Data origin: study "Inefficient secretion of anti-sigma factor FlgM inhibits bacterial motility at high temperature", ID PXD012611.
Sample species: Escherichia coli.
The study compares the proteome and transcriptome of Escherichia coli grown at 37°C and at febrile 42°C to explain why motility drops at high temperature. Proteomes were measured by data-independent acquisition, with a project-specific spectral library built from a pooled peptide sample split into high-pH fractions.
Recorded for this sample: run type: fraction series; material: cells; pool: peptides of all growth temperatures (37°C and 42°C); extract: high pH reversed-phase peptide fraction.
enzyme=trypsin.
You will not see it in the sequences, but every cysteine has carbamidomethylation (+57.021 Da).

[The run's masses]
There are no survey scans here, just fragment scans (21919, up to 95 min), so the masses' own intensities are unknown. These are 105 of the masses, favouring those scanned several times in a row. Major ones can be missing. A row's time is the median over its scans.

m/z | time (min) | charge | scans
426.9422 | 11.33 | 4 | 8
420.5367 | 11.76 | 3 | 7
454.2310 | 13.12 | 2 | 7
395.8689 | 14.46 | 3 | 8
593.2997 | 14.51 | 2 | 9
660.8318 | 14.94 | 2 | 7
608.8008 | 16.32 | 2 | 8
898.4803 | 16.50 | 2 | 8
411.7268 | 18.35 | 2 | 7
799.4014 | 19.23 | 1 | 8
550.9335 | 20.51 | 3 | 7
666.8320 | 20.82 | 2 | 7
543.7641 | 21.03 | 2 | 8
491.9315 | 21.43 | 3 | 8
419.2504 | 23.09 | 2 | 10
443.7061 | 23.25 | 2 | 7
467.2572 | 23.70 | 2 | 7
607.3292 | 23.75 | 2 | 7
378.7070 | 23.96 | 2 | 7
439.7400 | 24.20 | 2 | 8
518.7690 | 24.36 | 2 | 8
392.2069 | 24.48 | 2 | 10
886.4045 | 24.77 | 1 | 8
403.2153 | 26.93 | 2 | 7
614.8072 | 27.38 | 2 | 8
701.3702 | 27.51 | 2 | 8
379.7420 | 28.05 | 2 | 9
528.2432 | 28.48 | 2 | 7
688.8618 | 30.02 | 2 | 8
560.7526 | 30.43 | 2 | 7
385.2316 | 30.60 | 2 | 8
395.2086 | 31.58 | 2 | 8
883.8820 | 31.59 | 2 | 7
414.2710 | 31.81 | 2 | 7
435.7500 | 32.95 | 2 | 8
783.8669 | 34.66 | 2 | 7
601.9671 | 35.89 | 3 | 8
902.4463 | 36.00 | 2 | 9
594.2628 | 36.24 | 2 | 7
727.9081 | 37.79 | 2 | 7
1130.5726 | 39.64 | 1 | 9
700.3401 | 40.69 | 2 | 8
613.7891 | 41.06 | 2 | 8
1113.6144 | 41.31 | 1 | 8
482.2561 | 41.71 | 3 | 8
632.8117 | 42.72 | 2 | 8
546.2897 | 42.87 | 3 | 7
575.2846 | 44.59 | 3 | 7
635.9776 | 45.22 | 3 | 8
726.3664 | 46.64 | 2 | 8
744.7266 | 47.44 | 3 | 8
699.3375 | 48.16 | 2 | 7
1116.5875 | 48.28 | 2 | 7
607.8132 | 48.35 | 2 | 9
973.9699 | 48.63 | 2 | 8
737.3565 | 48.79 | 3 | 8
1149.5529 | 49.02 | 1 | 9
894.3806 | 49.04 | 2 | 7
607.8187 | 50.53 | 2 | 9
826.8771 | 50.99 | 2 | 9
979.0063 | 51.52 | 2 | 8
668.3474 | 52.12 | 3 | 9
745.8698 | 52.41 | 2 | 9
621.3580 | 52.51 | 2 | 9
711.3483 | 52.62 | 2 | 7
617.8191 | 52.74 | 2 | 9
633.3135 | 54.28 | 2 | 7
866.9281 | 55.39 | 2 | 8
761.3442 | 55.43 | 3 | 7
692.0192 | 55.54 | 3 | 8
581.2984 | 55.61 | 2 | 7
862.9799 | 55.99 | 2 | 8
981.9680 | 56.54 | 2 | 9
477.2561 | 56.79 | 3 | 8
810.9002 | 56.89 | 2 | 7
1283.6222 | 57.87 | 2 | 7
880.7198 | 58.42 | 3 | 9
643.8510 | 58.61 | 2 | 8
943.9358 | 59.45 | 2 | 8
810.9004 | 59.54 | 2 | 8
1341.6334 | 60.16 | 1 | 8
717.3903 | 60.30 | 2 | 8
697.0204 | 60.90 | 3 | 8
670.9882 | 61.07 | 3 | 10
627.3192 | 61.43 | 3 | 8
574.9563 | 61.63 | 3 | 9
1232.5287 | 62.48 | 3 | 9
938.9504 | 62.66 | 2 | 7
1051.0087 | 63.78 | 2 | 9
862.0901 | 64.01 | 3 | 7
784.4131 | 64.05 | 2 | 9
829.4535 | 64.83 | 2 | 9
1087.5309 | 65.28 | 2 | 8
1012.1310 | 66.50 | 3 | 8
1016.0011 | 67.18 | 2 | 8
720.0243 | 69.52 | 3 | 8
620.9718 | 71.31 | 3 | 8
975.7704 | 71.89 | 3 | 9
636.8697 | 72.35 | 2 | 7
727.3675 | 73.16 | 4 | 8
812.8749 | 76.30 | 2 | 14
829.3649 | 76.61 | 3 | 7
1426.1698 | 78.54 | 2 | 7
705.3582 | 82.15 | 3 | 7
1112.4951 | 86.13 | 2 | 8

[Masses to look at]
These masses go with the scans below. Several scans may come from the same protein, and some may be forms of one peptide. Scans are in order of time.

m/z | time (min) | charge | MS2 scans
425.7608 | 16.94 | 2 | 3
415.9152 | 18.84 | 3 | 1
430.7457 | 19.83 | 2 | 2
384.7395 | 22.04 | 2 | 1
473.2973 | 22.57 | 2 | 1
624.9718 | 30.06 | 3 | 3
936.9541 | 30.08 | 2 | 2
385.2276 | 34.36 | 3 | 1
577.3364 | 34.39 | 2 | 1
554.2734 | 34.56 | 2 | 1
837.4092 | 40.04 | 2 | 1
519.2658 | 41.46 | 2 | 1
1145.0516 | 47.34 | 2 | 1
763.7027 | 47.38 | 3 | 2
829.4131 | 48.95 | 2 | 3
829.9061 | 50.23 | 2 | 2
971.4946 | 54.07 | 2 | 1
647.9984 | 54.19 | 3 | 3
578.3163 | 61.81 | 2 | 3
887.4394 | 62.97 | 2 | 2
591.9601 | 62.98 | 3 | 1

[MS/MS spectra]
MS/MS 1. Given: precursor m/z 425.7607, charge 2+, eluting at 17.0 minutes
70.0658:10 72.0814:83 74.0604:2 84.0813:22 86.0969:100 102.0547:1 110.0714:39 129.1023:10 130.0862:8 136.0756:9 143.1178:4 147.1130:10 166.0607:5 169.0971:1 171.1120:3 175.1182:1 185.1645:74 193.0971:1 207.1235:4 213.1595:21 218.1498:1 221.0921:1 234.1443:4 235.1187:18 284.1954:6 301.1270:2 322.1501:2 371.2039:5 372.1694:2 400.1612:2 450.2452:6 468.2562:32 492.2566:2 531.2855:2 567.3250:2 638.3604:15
Annotation: {"147.1130": "y1", "234.1443": "y2", "371.2039": "y3", "468.2562": "y4", "567.3250": "y5", "638.3604": "y6", "213.1595": "b2", "284.1954": "b3", "129.1023": "y1-H2O", "130.0862": "y1-NH3", "450.2452": "y4-H2O", "185.1645": "a2", "143.1178": "internal VA-CO", "171.1120": "internal VA", "207.1235": "internal PH-CO", "235.1187": "internal PH", "322.1501": "internal PHS", "70.0658": "immonium P", "72.0814": "immonium V", "84.0813": "immonium K-NH3", "86.0969": "immonium L/I", "110.0714": "immonium H"}
Putative peptide: LVAVPHSK
P(correct): 99%
Source protein: Inorganic pyrophosphatase (ppa, P0A7B0)

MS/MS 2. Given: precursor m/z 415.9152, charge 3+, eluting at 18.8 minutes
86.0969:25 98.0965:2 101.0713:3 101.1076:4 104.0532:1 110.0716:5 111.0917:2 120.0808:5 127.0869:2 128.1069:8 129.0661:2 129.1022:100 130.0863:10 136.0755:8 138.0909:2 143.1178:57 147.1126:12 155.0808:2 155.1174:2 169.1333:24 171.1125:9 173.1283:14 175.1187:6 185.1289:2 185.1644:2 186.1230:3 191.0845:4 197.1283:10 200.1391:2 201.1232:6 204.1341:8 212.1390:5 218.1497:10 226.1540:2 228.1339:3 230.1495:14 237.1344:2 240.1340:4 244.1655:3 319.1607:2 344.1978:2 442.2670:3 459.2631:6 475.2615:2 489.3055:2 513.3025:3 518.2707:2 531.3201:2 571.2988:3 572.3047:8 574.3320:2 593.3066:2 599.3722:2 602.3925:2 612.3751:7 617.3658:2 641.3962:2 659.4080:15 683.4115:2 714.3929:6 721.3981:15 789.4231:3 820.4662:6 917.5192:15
Annotation: {"147.1126": "y1", "204.1341": "y2", "319.1607": "y3", "475.2615": "y4", "574.3320": "y5", "721.3981": "y6", "820.4662": "y7", "917.5192": "y8", "459.2631": "y8(2+)", "201.1232": "b2", "129.1022": "y1-H2O", "130.0863": "y1-NH3", "186.1230": "y2-H2O", "173.1283": "a2", "344.1978": "internal PVF", "518.2707": "internal FVRN[+0.9840]", "714.3929": "internal PVFVRN[+0.9840]", "101.1076": "immonium K", "120.0808": "immonium F"}
Putative peptide: VTKPVFVRN[+0.9840]GK
P(correct): 99%
Source protein: Aminomethyltransferase (gcvT, P27248)

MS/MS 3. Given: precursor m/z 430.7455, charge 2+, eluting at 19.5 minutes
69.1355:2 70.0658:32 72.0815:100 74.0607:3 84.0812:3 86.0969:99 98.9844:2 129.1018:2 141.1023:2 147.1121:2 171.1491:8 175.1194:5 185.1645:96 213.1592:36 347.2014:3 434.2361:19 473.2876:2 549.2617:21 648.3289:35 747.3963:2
Annotation: {"175.1194": "y1", "347.2014": "y3", "434.2361": "y4", "549.2617": "y5", "648.3289": "y6", "747.3963": "y7", "213.1592": "b2", "185.1645": "a2", "72.0815": "immonium V", "74.0607": "immonium T", "86.0969": "immonium L/I"}
Putative peptide: LVVN[+0.9840]SATR
P(correct): 99%
Source protein: Aminomethyltransferase (gcvT, P27248)

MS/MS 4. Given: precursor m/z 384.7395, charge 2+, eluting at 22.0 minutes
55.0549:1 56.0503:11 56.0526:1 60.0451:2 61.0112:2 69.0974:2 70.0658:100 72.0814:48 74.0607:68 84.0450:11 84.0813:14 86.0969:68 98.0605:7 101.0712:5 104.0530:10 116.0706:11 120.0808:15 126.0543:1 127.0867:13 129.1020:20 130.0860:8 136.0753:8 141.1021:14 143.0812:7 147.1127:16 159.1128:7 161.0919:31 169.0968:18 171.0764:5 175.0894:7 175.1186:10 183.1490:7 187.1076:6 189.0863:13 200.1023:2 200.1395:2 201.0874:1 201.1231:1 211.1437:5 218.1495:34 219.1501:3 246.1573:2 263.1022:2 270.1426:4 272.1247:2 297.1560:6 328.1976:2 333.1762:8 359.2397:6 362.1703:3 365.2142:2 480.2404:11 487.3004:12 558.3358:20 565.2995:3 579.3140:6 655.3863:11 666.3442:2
Annotation: {"175.1186": "y1", "246.1573": "y2", "359.2397": "y3", "487.3004": "y4", "558.3358": "y5", "655.3863": "y6", "328.1976": "y6(2+)", "211.1437": "b2", "183.1490": "a2", "297.1560": "internal PAQ", "70.0658": "immonium P", "84.0450": "immonium Q-NH3", "86.0969": "immonium L/I", "101.0712": "immonium Q"}
Putative peptide: LPAQIAR
P(correct): 99%
Source protein: Uncharacterized protein YbjX (ybjX, P75829)

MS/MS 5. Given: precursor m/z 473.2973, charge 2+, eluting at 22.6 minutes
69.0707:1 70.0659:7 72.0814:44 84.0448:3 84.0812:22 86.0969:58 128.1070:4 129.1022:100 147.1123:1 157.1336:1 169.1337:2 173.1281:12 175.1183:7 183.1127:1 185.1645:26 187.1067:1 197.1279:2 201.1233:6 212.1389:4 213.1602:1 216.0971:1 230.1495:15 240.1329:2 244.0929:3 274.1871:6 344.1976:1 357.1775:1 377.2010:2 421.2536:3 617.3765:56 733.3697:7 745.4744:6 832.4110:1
Compared with scan 2, this peptide measures about 300.14 Da lighter. The peaks in common include that scan's b2. Moved by the same mass: scan 2's y4 to 175.1183 (y1 here), y5 to 274.1871 (y2 here), y6 to 421.2536 (y3 here), y8 to 617.3765 (y5 here).
Annotation: {"175.1183": "y1", "274.1871": "y2", "421.2536": "y3", "617.3765": "y5", "745.4744": "y6", "201.1233": "b2", "183.1127": "b2-H2O", "173.1281": "a2", "344.1976": "internal PVF", "70.0659": "immonium P", "72.0814": "immonium V", "84.0812": "immonium K-NH3"}
Putative peptide: VTKPVFVR
P(correct): 99%
Source protein: Aminomethyltransferase (gcvT, P27248)

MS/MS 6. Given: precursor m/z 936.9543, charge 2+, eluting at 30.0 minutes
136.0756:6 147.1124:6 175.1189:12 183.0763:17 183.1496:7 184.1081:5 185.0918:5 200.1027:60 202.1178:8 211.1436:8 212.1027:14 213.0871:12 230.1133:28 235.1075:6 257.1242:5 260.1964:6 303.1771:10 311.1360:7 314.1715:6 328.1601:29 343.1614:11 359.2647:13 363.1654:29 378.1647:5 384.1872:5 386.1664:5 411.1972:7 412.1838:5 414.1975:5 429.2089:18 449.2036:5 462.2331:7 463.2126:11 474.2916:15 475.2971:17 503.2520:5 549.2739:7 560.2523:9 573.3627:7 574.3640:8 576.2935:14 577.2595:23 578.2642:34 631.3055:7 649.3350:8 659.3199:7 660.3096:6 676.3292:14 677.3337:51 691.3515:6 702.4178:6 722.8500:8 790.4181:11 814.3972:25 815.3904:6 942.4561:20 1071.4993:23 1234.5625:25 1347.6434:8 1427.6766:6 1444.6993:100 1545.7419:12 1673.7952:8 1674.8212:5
Annotation: {"175.1189": "y1", "303.1771": "y3", "463.2126": "y4", "576.2935": "y5", "677.3337": "y6", "814.3972": "y7", "942.4561": "y8", "1071.4993": "y9", "1234.5625": "y10", "1347.6434": "y11", "1444.6993": "y12", "722.8500": "y12(2+)", "1545.7419": "y13", "1673.7952": "y14", "200.1027": "b2", "328.1601": "b3", "429.2089": "b4", "660.3096": "y6-NH3", "1427.6766": "y12-NH3", "183.0763": "b2-NH3", "311.1360": "b3-NH3", "411.1972": "b4-H2O", "412.1838": "b4-NH3", "183.1496": "internal PL-CO", "202.1178": "internal QT-CO", "211.1436": "internal PL", "212.1027": "internal QT-H2O", "230.1133": "internal QT", "257.1242": "internal QQ", "503.2520": "internal PLYE", "631.3055": "internal PLYEQ", "136.0756": "immonium Y"}
Putative peptide: AQQTPLYEQHTLCGAR
P(correct): 99%
Source protein: Aminomethyltransferase (gcvT, P27248)

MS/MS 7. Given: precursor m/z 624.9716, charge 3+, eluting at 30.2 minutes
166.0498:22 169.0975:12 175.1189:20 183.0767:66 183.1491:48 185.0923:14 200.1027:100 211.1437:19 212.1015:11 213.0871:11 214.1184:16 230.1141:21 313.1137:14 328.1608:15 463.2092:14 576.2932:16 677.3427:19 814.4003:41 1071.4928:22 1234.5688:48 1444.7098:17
Same neutral mass as scan 6, in a different charge state and at about the same time. Shared peaks include that scan's y1, y4, y5, y6, y7, y9, y10 and y12.
Annotation: {"175.1189": "y1", "463.2092": "y4", "576.2932": "y5", "677.3427": "y6", "814.4003": "y7", "1071.4928": "y9", "1234.5688": "y10", "1444.7098": "y12", "200.1027": "b2", "328.1608": "b3", "183.0767": "b2-NH3", "183.1491": "internal PL-CO", "211.1437": "internal PL", "212.1015": "internal QT-H2O", "230.1141": "internal QT"}
Putative peptide: AQQTPLYEQHTLCGAR
P(correct): 99%
Source protein: Aminomethyltransferase (gcvT, P27248)

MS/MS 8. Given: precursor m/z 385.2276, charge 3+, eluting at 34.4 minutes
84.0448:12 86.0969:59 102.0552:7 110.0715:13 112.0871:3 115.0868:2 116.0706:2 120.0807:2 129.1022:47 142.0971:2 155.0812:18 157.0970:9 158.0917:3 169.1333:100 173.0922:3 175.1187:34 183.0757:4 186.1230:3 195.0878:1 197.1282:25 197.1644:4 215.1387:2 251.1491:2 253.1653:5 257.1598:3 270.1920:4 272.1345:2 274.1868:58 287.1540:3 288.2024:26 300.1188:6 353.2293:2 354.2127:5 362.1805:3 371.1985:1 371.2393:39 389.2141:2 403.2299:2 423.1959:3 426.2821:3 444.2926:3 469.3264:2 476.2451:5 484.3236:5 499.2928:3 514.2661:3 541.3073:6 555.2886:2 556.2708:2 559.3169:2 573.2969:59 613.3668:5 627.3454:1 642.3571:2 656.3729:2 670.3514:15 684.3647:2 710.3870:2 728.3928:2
Annotation: {"175.1187": "y1", "274.1868": "y2", "371.2393": "y3", "186.1230": "y3(2+)", "484.3236": "y4", "613.3668": "y5", "728.3928": "y6", "499.2928": "y8(2+)", "157.0970": "b2", "426.2821": "b4", "541.3073": "b5", "670.3514": "b6", "158.0917": "y1-NH3", "257.1598": "y2-NH3", "353.2293": "y3-H2O", "354.2127": "y3-NH3", "710.3870": "y6-H2O", "129.1022": "a2", "642.3571": "a6", "169.1333": "internal PV-CO", "197.1282": "internal PV", "270.1920": "internal LR", "272.1345": "internal RN[+0.9840]", "84.0448": "immonium E-H2O", "86.0969": "immonium L/I", "102.0552": "immonium E", "112.0871": "immonium R-NH3"}
Putative peptide: GVLRN[+0.9840]ELPVR
P(correct): 99%
Source protein: Aminomethyltransferase (gcvT, P27248)

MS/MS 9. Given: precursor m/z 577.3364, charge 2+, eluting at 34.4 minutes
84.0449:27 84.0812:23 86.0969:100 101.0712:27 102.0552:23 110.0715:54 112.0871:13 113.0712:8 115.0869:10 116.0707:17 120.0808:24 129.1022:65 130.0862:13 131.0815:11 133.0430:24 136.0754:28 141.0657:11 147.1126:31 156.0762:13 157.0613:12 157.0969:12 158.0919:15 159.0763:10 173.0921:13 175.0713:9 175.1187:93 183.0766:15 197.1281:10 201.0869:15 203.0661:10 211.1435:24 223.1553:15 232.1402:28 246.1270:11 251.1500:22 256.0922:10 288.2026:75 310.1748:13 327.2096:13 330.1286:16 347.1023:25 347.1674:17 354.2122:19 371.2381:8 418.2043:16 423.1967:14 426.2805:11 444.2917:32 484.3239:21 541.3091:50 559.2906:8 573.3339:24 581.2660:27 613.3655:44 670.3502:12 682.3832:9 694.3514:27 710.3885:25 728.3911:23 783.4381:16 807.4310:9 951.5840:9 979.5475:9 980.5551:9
The same neutral mass as scan 8, in a different charge state and at about the same time. Recurring here: that scan's b4, b5, b6, y1, y3, y4, y5 and y6.
Annotation: {"175.1187": "y1", "371.2381": "y3", "484.3239": "y4", "613.3655": "y5", "728.3911": "y6", "157.0969": "b2", "426.2805": "b4", "541.3091": "b5", "670.3502": "b6", "783.4381": "b7", "979.5475": "b9", "158.0919": "y1-NH3", "354.2122": "y3-NH3", "710.3885": "y6-H2O", "980.5551": "y8-NH3", "129.1022": "a2", "84.0449": "immonium E-H2O", "86.0969": "immonium L/I", "102.0552": "immonium E", "112.0871": "immonium R-NH3"}
Putative peptide: GVLRN[+0.9840]ELPVR
P(correct): 99%
Source protein: Aminomethyltransferase (gcvT, P27248)

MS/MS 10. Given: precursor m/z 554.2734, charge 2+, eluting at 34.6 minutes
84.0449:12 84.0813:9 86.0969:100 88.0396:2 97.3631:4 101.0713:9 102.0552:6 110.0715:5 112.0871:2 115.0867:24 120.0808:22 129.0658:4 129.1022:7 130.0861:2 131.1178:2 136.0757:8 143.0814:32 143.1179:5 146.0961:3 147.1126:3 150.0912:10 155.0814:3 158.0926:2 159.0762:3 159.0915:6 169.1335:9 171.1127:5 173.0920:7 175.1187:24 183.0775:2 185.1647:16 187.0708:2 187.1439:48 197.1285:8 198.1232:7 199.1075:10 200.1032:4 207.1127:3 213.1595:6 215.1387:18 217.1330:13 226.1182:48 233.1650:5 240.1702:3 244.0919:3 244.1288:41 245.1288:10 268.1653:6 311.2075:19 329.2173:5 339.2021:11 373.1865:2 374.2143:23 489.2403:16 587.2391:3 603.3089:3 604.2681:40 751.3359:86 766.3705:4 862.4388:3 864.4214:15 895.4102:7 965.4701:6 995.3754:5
Annotation: {"175.1187": "y1", "374.2143": "y3", "489.2403": "y4", "604.2681": "y5", "751.3359": "y6", "864.4214": "y7", "965.4701": "y8", "143.0814": "b2", "244.1288": "b3", "158.0926": "y1-NH3", "587.2391": "y5-NH3", "226.1182": "b3-H2O", "339.2021": "b4-H2O", "115.0867": "a2", "155.0814": "internal AT-H2O", "159.0762": "internal DA-CO", "173.0920": "internal AT", "187.0708": "internal DA", "187.1439": "internal TL-CO", "197.1285": "internal TL-H2O", "200.1032": "internal AQ", "215.1387": "internal TL", "84.0449": "immonium Q-NH3", "86.0969": "immonium L/I", "88.0396": "immonium D", "101.0713": "immonium Q", "112.0871": "immonium R-NH3", "120.0808": "immonium F"}
Putative peptide: AATLFN[+0.9840]DAQR
P(correct): 99%
Source protein: Aminomethyltransferase (gcvT, P27248)

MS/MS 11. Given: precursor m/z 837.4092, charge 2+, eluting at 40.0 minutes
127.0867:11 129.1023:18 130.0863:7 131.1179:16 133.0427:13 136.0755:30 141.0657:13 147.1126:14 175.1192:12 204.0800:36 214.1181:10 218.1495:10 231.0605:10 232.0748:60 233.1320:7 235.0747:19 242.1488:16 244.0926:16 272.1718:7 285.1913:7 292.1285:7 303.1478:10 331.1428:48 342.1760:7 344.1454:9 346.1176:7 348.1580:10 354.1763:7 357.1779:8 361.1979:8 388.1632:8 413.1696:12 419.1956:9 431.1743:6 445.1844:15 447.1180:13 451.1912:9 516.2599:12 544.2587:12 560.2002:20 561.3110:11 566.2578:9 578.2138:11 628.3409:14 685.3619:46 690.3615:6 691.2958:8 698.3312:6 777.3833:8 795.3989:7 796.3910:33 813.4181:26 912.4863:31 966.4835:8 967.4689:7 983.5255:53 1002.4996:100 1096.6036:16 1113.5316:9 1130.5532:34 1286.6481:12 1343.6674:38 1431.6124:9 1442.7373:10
Annotation: {"147.1126": "y1", "218.1495": "y2", "628.3409": "y6", "685.3619": "y7", "813.4181": "y8", "912.4863": "y9", "983.5255": "y10", "1096.6036": "y11", "231.0605": "b2", "344.1454": "b3", "431.1743": "b4", "578.2138": "b5", "691.2958": "b6", "129.1023": "y1-H2O", "130.0863": "y1-NH3", "796.3910": "y8-NH3", "413.1696": "b4-H2O", "560.2002": "b5-H2O", "698.3312": "b7-CH4SO", "348.1580": "internal LSM[+15.9949]", "419.1956": "internal SM[+15.9949]IA"}
Putative peptide: DDLSM[+15.9949]IAVQGPNAQAK
P(correct): 99%
Source protein: Aminomethyltransferase (gcvT, P27248)

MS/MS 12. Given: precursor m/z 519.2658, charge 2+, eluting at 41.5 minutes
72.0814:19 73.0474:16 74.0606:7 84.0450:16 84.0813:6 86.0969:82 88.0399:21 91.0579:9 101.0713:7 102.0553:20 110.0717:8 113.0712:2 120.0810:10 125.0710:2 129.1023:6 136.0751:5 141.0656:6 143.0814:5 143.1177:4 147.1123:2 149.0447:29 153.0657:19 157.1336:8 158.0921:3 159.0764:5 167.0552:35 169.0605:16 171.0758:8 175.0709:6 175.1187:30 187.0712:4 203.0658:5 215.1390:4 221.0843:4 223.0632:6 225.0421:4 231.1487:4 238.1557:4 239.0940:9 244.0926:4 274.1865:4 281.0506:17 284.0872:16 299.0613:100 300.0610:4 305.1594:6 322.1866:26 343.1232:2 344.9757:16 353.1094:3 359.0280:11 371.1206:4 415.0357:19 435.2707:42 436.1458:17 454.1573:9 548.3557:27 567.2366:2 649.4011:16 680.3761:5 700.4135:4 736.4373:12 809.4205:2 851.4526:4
Annotation: {"175.1187": "y1", "322.1866": "y2", "435.2707": "y3", "548.3557": "y4", "649.4011": "y5", "736.4373": "y6", "851.4526": "y7", "187.0712": "b2", "158.0921": "y1-NH3", "305.1594": "y2-NH3", "169.0605": "b2-H2O", "284.0872": "b3-H2O", "371.1206": "b4-H2O", "102.0553": "a1", "159.0764": "a2", "74.0606": "immonium T", "84.0450": "immonium E-H2O", "86.0969": "immonium L/I", "88.0399": "immonium D", "120.0810": "immonium F"}
Putative peptide: EGDSTILFR
P(correct): 99%
Source protein: Uncharacterized protein YbjX (ybjX, P75829)

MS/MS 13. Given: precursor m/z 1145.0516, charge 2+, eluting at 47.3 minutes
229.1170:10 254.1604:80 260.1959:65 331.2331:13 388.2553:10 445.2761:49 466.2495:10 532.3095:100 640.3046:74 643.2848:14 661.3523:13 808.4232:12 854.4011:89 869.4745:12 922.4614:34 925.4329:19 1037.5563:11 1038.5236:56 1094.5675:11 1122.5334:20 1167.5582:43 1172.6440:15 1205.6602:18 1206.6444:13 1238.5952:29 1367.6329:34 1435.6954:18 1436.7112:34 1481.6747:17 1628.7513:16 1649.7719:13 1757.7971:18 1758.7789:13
Annotation: {"260.1959": "y2", "331.2331": "y3", "388.2553": "y4", "445.2761": "y5", "532.3095": "y6", "661.3523": "y7", "808.4232": "y8", "922.4614": "y9", "1122.5334": "y11", "1435.6954": "y14", "254.1604": "b2", "640.3046": "b6", "854.4011": "b8", "925.4329": "b9", "1038.5236": "b10", "1167.5582": "b11", "1238.5952": "b12", "1367.6329": "b13", "1481.6747": "b14", "1628.7513": "b15", "1757.7971": "b16"}
Putative peptide: RPPSSDVDAIEAENFESGGALK
P(correct): 99%
Source protein: ECF RNA polymerase sigma-E factor (rpoE, P0AGB8)

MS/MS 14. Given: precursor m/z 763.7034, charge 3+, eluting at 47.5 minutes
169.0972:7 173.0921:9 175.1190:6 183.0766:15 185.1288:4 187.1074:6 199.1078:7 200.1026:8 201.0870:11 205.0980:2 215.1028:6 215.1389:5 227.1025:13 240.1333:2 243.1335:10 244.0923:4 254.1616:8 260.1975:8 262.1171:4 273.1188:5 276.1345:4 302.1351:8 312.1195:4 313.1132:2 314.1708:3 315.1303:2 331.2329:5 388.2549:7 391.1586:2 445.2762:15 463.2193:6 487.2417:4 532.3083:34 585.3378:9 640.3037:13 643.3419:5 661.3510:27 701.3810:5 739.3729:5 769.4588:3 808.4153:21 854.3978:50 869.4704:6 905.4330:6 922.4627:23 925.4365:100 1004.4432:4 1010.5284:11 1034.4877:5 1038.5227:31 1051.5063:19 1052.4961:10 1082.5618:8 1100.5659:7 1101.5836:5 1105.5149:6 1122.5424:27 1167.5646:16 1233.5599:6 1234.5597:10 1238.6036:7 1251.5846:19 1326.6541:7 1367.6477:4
Same neutral mass as scan 13, at another charge and at about the same time. Recurring here: that scan's y3, y4, y5, y6, y7, y8, y9 and y11.
Annotation: {"260.1975": "y2", "331.2329": "y3", "388.2549": "y4", "445.2762": "y5", "532.3083": "y6", "661.3510": "y7", "808.4153": "y8", "922.4627": "y9", "1051.5063": "y10", "1122.5424": "y11", "1251.5846": "y12", "254.1616": "b2", "640.3037": "b6", "739.3729": "b7", "854.3978": "b8", "925.4365": "b9", "463.2193": "b9(2+)", "1038.5227": "b10", "1167.5646": "b11", "1238.6036": "b12", "1367.6477": "b13", "643.3419": "y7-H2O", "905.4330": "y9-NH3", "1034.4877": "y10-NH3", "1105.5149": "y11-NH3", "1234.5597": "y12-NH3", "1010.5284": "a10", "173.0921": "internal EA-CO", "183.0766": "internal EA-H2O", "185.1288": "internal AI", "187.1074": "internal DV-CO", "201.0870": "internal EA", "215.1028": "internal DV", "215.1389": "internal IE-CO", "243.1335": "internal IE", "244.0923": "internal EN", "262.1171": "internal NF", "273.1188": "internal SGGA", "302.1351": "internal SDV", "314.1708": "internal AIE", "315.1303": "internal AEN", "391.1586": "internal ENF"}
Putative peptide: RPPSSDVDAIEAENFESGGALK
P(correct): 99%
Source protein: ECF RNA polymerase sigma-E factor (rpoE, P0AGB8)

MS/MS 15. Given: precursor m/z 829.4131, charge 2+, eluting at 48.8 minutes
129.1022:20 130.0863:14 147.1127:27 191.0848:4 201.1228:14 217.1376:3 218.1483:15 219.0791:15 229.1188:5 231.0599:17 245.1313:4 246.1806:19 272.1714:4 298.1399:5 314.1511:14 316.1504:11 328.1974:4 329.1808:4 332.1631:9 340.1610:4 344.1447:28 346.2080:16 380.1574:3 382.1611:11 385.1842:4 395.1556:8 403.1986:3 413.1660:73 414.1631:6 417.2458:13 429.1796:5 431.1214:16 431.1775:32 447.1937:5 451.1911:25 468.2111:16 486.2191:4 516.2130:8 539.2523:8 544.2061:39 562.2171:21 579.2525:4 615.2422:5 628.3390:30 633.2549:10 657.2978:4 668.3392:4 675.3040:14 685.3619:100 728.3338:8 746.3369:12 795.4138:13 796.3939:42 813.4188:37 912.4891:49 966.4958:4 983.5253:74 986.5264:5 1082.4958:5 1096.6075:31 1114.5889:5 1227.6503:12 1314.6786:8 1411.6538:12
Relative to scan 11, this peptide measures about 15.99 Da lighter. Shared peaks include that scan's y1, y2, y6, y7, y8, y9, y10 and y11. Moved by the same mass: scan 11's b5 to 562.2171, b6 to 675.3040.
Annotation: {"147.1127": "y1", "218.1483": "y2", "346.2080": "y3", "417.2458": "y4", "628.3390": "y6", "685.3619": "y7", "813.4188": "y8", "912.4891": "y9", "983.5253": "y10", "1096.6075": "y11", "1227.6503": "y12", "1314.6786": "y13", "231.0599": "b2", "344.1447": "b3", "431.1775": "b4", "562.2171": "b5", "675.3040": "b6", "746.3369": "b7", "129.1022": "y1-H2O", "130.0863": "y1-NH3", "201.1228": "y2-NH3", "328.1974": "y3-H2O", "329.1808": "y3-NH3", "668.3392": "y7-NH3", "796.3939": "y8-NH3", "966.4958": "y10-NH3", "413.1660": "b4-H2O", "544.2061": "b5-H2O", "728.3338": "b7-H2O", "316.1504": "a3", "191.0848": "internal SM-CO", "217.1376": "internal MI-CO", "219.0791": "internal SM", "229.1188": "internal DL", "245.1313": "internal MI", "314.1511": "internal LSM-H2O", "332.1631": "internal LSM", "340.1610": "internal GPNA", "385.1842": "internal NAQA", "403.1986": "internal SMIA", "447.1937": "internal DLSM"}
Putative peptide: DDLSMIAVQGPNAQAK
P(correct): 99%
Source protein: Aminomethyltransferase (gcvT, P27248)

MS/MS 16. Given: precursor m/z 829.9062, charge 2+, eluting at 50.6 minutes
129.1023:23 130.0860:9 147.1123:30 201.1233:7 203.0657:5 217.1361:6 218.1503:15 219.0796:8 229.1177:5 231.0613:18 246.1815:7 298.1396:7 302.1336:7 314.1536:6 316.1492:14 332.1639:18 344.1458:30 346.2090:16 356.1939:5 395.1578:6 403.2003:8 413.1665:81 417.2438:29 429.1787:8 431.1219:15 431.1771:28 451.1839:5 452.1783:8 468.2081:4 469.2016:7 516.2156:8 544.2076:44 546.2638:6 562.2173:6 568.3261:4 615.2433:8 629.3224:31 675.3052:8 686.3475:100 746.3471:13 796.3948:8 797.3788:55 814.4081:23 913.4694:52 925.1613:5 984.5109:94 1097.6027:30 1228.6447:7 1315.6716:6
Compared with scan 15, this peptide measures about 0.99 Da heavier. The peaks in common include that scan's b4, b5, b6, b7, y1, y2, y3 and y4. Moved by the same mass: that scan's y6 to 629.3224, y7 to 686.3475, y8 to 814.4081, y9 to 913.4694, y10 to 984.5109.
Annotation: {"147.1123": "y1", "218.1503": "y2", "346.2090": "y3", "417.2438": "y4", "629.3224": "y6", "686.3475": "y7", "814.4081": "y8", "913.4694": "y9", "984.5109": "y10", "1097.6027": "y11", "1228.6447": "y12", "1315.6716": "y13", "231.0613": "b2", "344.1458": "b3", "431.1771": "b4", "562.2173": "b5", "675.3052": "b6", "746.3471": "b7", "129.1023": "y1-H2O", "130.0860": "y1-NH3", "201.1233": "y2-NH3", "797.3788": "y8-NH3", "413.1665": "b4-H2O", "544.2076": "b5-H2O", "203.0657": "a2", "316.1492": "a3", "219.0796": "internal SM", "229.1177": "internal DL", "314.1536": "internal LSM-H2O", "332.1639": "internal LSM", "356.1939": "internal AVQG", "403.2003": "internal SMIA"}
Putative peptide: DDLSMIAVQGPN[+0.9840]AQAK
P(correct): 98%
Source protein: Aminomethyltransferase (gcvT, P27248)

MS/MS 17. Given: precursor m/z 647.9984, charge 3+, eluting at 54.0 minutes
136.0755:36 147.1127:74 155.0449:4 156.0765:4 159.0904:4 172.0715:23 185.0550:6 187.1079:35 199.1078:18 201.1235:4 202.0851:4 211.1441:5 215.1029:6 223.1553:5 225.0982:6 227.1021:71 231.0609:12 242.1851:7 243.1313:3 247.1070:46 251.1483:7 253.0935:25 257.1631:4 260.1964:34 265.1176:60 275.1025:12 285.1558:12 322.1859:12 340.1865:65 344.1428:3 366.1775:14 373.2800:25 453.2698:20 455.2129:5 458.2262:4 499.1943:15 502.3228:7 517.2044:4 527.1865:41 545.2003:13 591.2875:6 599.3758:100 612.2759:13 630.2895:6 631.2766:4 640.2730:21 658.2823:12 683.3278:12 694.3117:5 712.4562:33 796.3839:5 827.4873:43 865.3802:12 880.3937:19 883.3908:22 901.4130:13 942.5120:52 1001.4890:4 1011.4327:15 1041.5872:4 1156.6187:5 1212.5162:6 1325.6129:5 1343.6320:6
Annotation: {"147.1127": "y1", "260.1964": "y2", "373.2800": "y3", "502.3228": "y4", "599.3758": "y5", "712.4562": "y6", "827.4873": "y7", "942.5120": "y8", "1041.5872": "y9", "1156.6187": "y10", "545.2003": "b4", "658.2823": "b5", "901.4130": "b7", "242.1851": "y2-H2O", "275.1025": "b2-H2O", "527.1865": "b4-H2O", "640.2730": "b5-H2O", "883.3908": "b7-H2O", "1212.5162": "b10-H2O", "1325.6129": "b11-H2O", "265.1176": "a2", "517.2044": "a4", "630.2895": "a5", "187.1079": "internal DV-CO", "199.1078": "internal PE-CO", "211.1441": "internal LP", "215.1029": "internal DV", "223.1553": "internal HI-CO", "225.0982": "internal DH-CO", "227.1021": "internal PE", "231.0609": "internal N[+0.9840]D", "243.1313": "internal EL", "251.1483": "internal HI", "253.0935": "internal DH", "340.1865": "internal LPE", "344.1428": "internal N[+0.9840]DL", "366.1775": "internal DHI", "453.2698": "internal LPEL", "455.2129": "internal DLPE", "458.2262": "internal KDVN[+0.9840]", "136.0755": "immonium Y"}
Putative peptide: EYDHIKDVN[+0.9840]DLPELLK
P(correct): 99%
Source protein: Inorganic pyrophosphatase (ppa, P0A7B0)

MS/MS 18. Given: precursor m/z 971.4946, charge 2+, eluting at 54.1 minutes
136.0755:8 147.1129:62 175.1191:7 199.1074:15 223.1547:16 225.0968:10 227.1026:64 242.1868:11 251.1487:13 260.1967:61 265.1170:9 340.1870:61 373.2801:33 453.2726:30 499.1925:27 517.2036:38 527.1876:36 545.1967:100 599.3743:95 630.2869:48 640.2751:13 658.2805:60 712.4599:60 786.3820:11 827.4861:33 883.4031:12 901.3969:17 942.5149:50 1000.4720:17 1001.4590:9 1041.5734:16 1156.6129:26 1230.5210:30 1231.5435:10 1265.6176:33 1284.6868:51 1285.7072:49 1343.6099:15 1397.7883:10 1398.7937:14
Same neutral mass as scan 17, at another charge and at about the same time. Shared peaks include that scan's y2, y3, y5, y6, y7, y8, y9 and y10.
Annotation: {"147.1129": "y1", "260.1967": "y2", "373.2801": "y3", "599.3743": "y5", "712.4599": "y6", "827.4861": "y7", "942.5149": "y8", "1041.5734": "y9", "1156.6129": "y10", "1284.6868": "y11", "1397.7883": "y12", "545.1967": "b4", "658.2805": "b5", "786.3820": "b6", "901.3969": "b7", "1000.4720": "b8", "1230.5210": "b10", "1343.6099": "b11", "242.1868": "y2-H2O", "527.1876": "b4-H2O", "640.2751": "b5-H2O", "883.4031": "b7-H2O", "265.1170": "a2", "517.2036": "a4", "630.2869": "a5", "199.1074": "internal PE-CO", "223.1547": "internal HI-CO", "227.1026": "internal PE", "251.1487": "internal HI", "340.1870": "internal LPE", "453.2726": "internal LPEL", "136.0755": "immonium Y", "1398.7937": "y12 isotope"}
Putative peptide: EYDHIKDVN[+0.9840]DLPELLK
P(correct): 99%
Source protein: Inorganic pyrophosphatase (ppa, P0A7B0)

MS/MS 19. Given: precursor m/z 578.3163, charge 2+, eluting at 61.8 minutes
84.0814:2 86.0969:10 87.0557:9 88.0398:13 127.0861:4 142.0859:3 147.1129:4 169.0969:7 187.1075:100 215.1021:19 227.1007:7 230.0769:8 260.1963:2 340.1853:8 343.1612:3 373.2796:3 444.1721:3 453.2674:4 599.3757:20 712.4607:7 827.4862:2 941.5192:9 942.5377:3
Compared with scan 17, this peptide measures about 786.36 Da lighter. Recurring here: that scan's y1, y2, y3, y5, y6 and y7.
Annotation: {"147.1129": "y1", "260.1963": "y2", "373.2796": "y3", "599.3757": "y5", "712.4607": "y6", "827.4862": "y7", "215.1021": "b2", "444.1721": "b4", "88.0398": "a1", "187.1075": "a2", "227.1007": "internal PE", "230.0769": "internal ND", "340.1853": "internal LPE", "343.1612": "internal NDL", "453.2674": "internal LPEL", "84.0814": "immonium K-NH3", "86.0969": "immonium L/I", "87.0557": "immonium N"}
Putative peptide: DVNDLPELLK
P(correct): 99%
Source protein: Inorganic pyrophosphatase (ppa, P0A7B0)

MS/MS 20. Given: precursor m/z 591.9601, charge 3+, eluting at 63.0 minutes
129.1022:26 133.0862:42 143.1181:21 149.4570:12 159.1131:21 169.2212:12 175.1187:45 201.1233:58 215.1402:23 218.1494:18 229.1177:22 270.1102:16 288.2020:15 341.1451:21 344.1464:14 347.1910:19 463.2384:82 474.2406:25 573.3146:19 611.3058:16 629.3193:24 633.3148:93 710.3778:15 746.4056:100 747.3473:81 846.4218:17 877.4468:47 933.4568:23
Annotation: {"175.1187": "y1", "288.2020": "y2", "633.3148": "y5", "746.4056": "y6", "877.4468": "y7", "215.1402": "a2", "341.1451": "internal NPE"}
Putative peptide: EISNPENLMLSEELR
P(correct): 90%
Source protein: ECF RNA polymerase sigma-E factor (rpoE, P0AGB8)

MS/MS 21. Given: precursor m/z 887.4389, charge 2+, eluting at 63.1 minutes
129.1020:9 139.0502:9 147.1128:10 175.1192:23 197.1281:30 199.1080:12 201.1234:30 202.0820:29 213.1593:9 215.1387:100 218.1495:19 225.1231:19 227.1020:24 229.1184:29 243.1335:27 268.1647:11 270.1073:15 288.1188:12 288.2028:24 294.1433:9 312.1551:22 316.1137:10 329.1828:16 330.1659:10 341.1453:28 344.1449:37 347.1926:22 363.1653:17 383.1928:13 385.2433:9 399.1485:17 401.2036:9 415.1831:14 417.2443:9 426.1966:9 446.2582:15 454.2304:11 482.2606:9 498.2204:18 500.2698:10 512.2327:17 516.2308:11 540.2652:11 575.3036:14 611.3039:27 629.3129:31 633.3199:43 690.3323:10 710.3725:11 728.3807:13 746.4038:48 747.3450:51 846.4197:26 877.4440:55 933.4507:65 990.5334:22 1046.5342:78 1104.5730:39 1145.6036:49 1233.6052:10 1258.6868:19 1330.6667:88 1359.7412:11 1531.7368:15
Same neutral mass as scan 20, at another charge and at about the same time. Recurring here: that scan's y1, y2, y5, y6 and y7.
Annotation: {"175.1192": "y1", "288.2028": "y2", "417.2443": "y3", "633.3199": "y5", "746.4038": "y6", "877.4440": "y7", "990.5334": "y8", "1104.5730": "y9", "1233.6052": "y10", "1330.6667": "y11", "1531.7368": "y13", "243.1335": "b2", "330.1659": "b3", "225.1231": "b2-H2O", "312.1551": "b3-H2O", "426.1966": "b4-H2O", "215.1387": "a2", "341.1453": "internal NPE", "454.2304": "internal PENL"}
Putative peptide: EISNPENLMLSEELR
P(correct): 99%
Source protein: ECF RNA polymerase sigma-E factor (rpoE, P0AGB8)
Likely co-fragmented peptide: VEDATLVLSVGDEVEAK/2 at m/z 887.46, with y1 147.1128, y2 218.1495, b2 229.1184, b3 344.1449, y3 347.1926, b4 415.1831, y4 446.2582, b5 516.2308, y5 575.3036, b6 629.3129, y6 690.3323, b7 728.3807, y8 846.4197, y9 933.4507, y10 1046.5342, y11 1145.6036, y12 1258.6868, y13 1359.7412

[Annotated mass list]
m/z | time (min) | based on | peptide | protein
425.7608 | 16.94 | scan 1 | LVAVPHSK | ppa
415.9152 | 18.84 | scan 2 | VTKPVFVRN[+0.9840]GK | gcvT
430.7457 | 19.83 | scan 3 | LVVN[+0.9840]SATR | gcvT
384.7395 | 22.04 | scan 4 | LPAQIAR | ybjX
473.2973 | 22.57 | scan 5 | VTKPVFVR | gcvT
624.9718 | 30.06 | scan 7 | AQQTPLYEQHTLCGAR | gcvT
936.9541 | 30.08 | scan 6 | AQQTPLYEQHTLCGAR | gcvT
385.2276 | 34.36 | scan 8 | GVLRN[+0.9840]ELPVR | gcvT
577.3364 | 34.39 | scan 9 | GVLRN[+0.9840]ELPVR | gcvT
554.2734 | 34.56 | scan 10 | AATLFN[+0.9840]DAQR | gcvT
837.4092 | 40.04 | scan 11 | DDLSM[+15.9949]IAVQGPNAQAK | gcvT
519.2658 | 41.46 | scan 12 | EGDSTILFR | ybjX
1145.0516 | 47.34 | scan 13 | RPPSSDVDAIEAENFESGGALK | rpoE
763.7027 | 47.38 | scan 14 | RPPSSDVDAIEAENFESGGALK | rpoE
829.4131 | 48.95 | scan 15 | DDLSMIAVQGPNAQAK | gcvT
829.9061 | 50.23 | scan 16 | DDLSMIAVQGPN[+0.9840]AQAK | gcvT
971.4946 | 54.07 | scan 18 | EYDHIKDVN[+0.9840]DLPELLK | ppa
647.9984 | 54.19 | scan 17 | EYDHIKDVN[+0.9840]DLPELLK | ppa
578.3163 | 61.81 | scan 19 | DVNDLPELLK | ppa
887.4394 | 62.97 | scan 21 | EISNPENLMLSEELR | rpoE
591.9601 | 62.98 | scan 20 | EISNPENLMLSEELR | rpoE

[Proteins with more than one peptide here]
- Scans 1, 17, 18 and 19: 3 peptides of Inorganic pyrophosphatase (ppa, P0A7B0). These scans cover residues 106-113 and 117-132 of its 176 residues.
- Scans 2, 3, 5, 6, 7, 8, 9, 10, 11, 15 and 16: 7 peptides of Aminomethyltransferase (gcvT, P27248). These scans cover residues 2-17, 111-118, 140-165, 290-299 and 351-361 of its 364 residues.
- Scans 4 and 12: 2 peptides of Uncharacterized protein YbjX (ybjX, P75829). These scans cover residues 165-173 and 290-296 of its 330 residues.
- Scans 13, 14, 20 and 21: 2 peptides of ECF RNA polymerase sigma-E factor (rpoE, P0AGB8). These scans cover residues 92-128 of its 191 residues.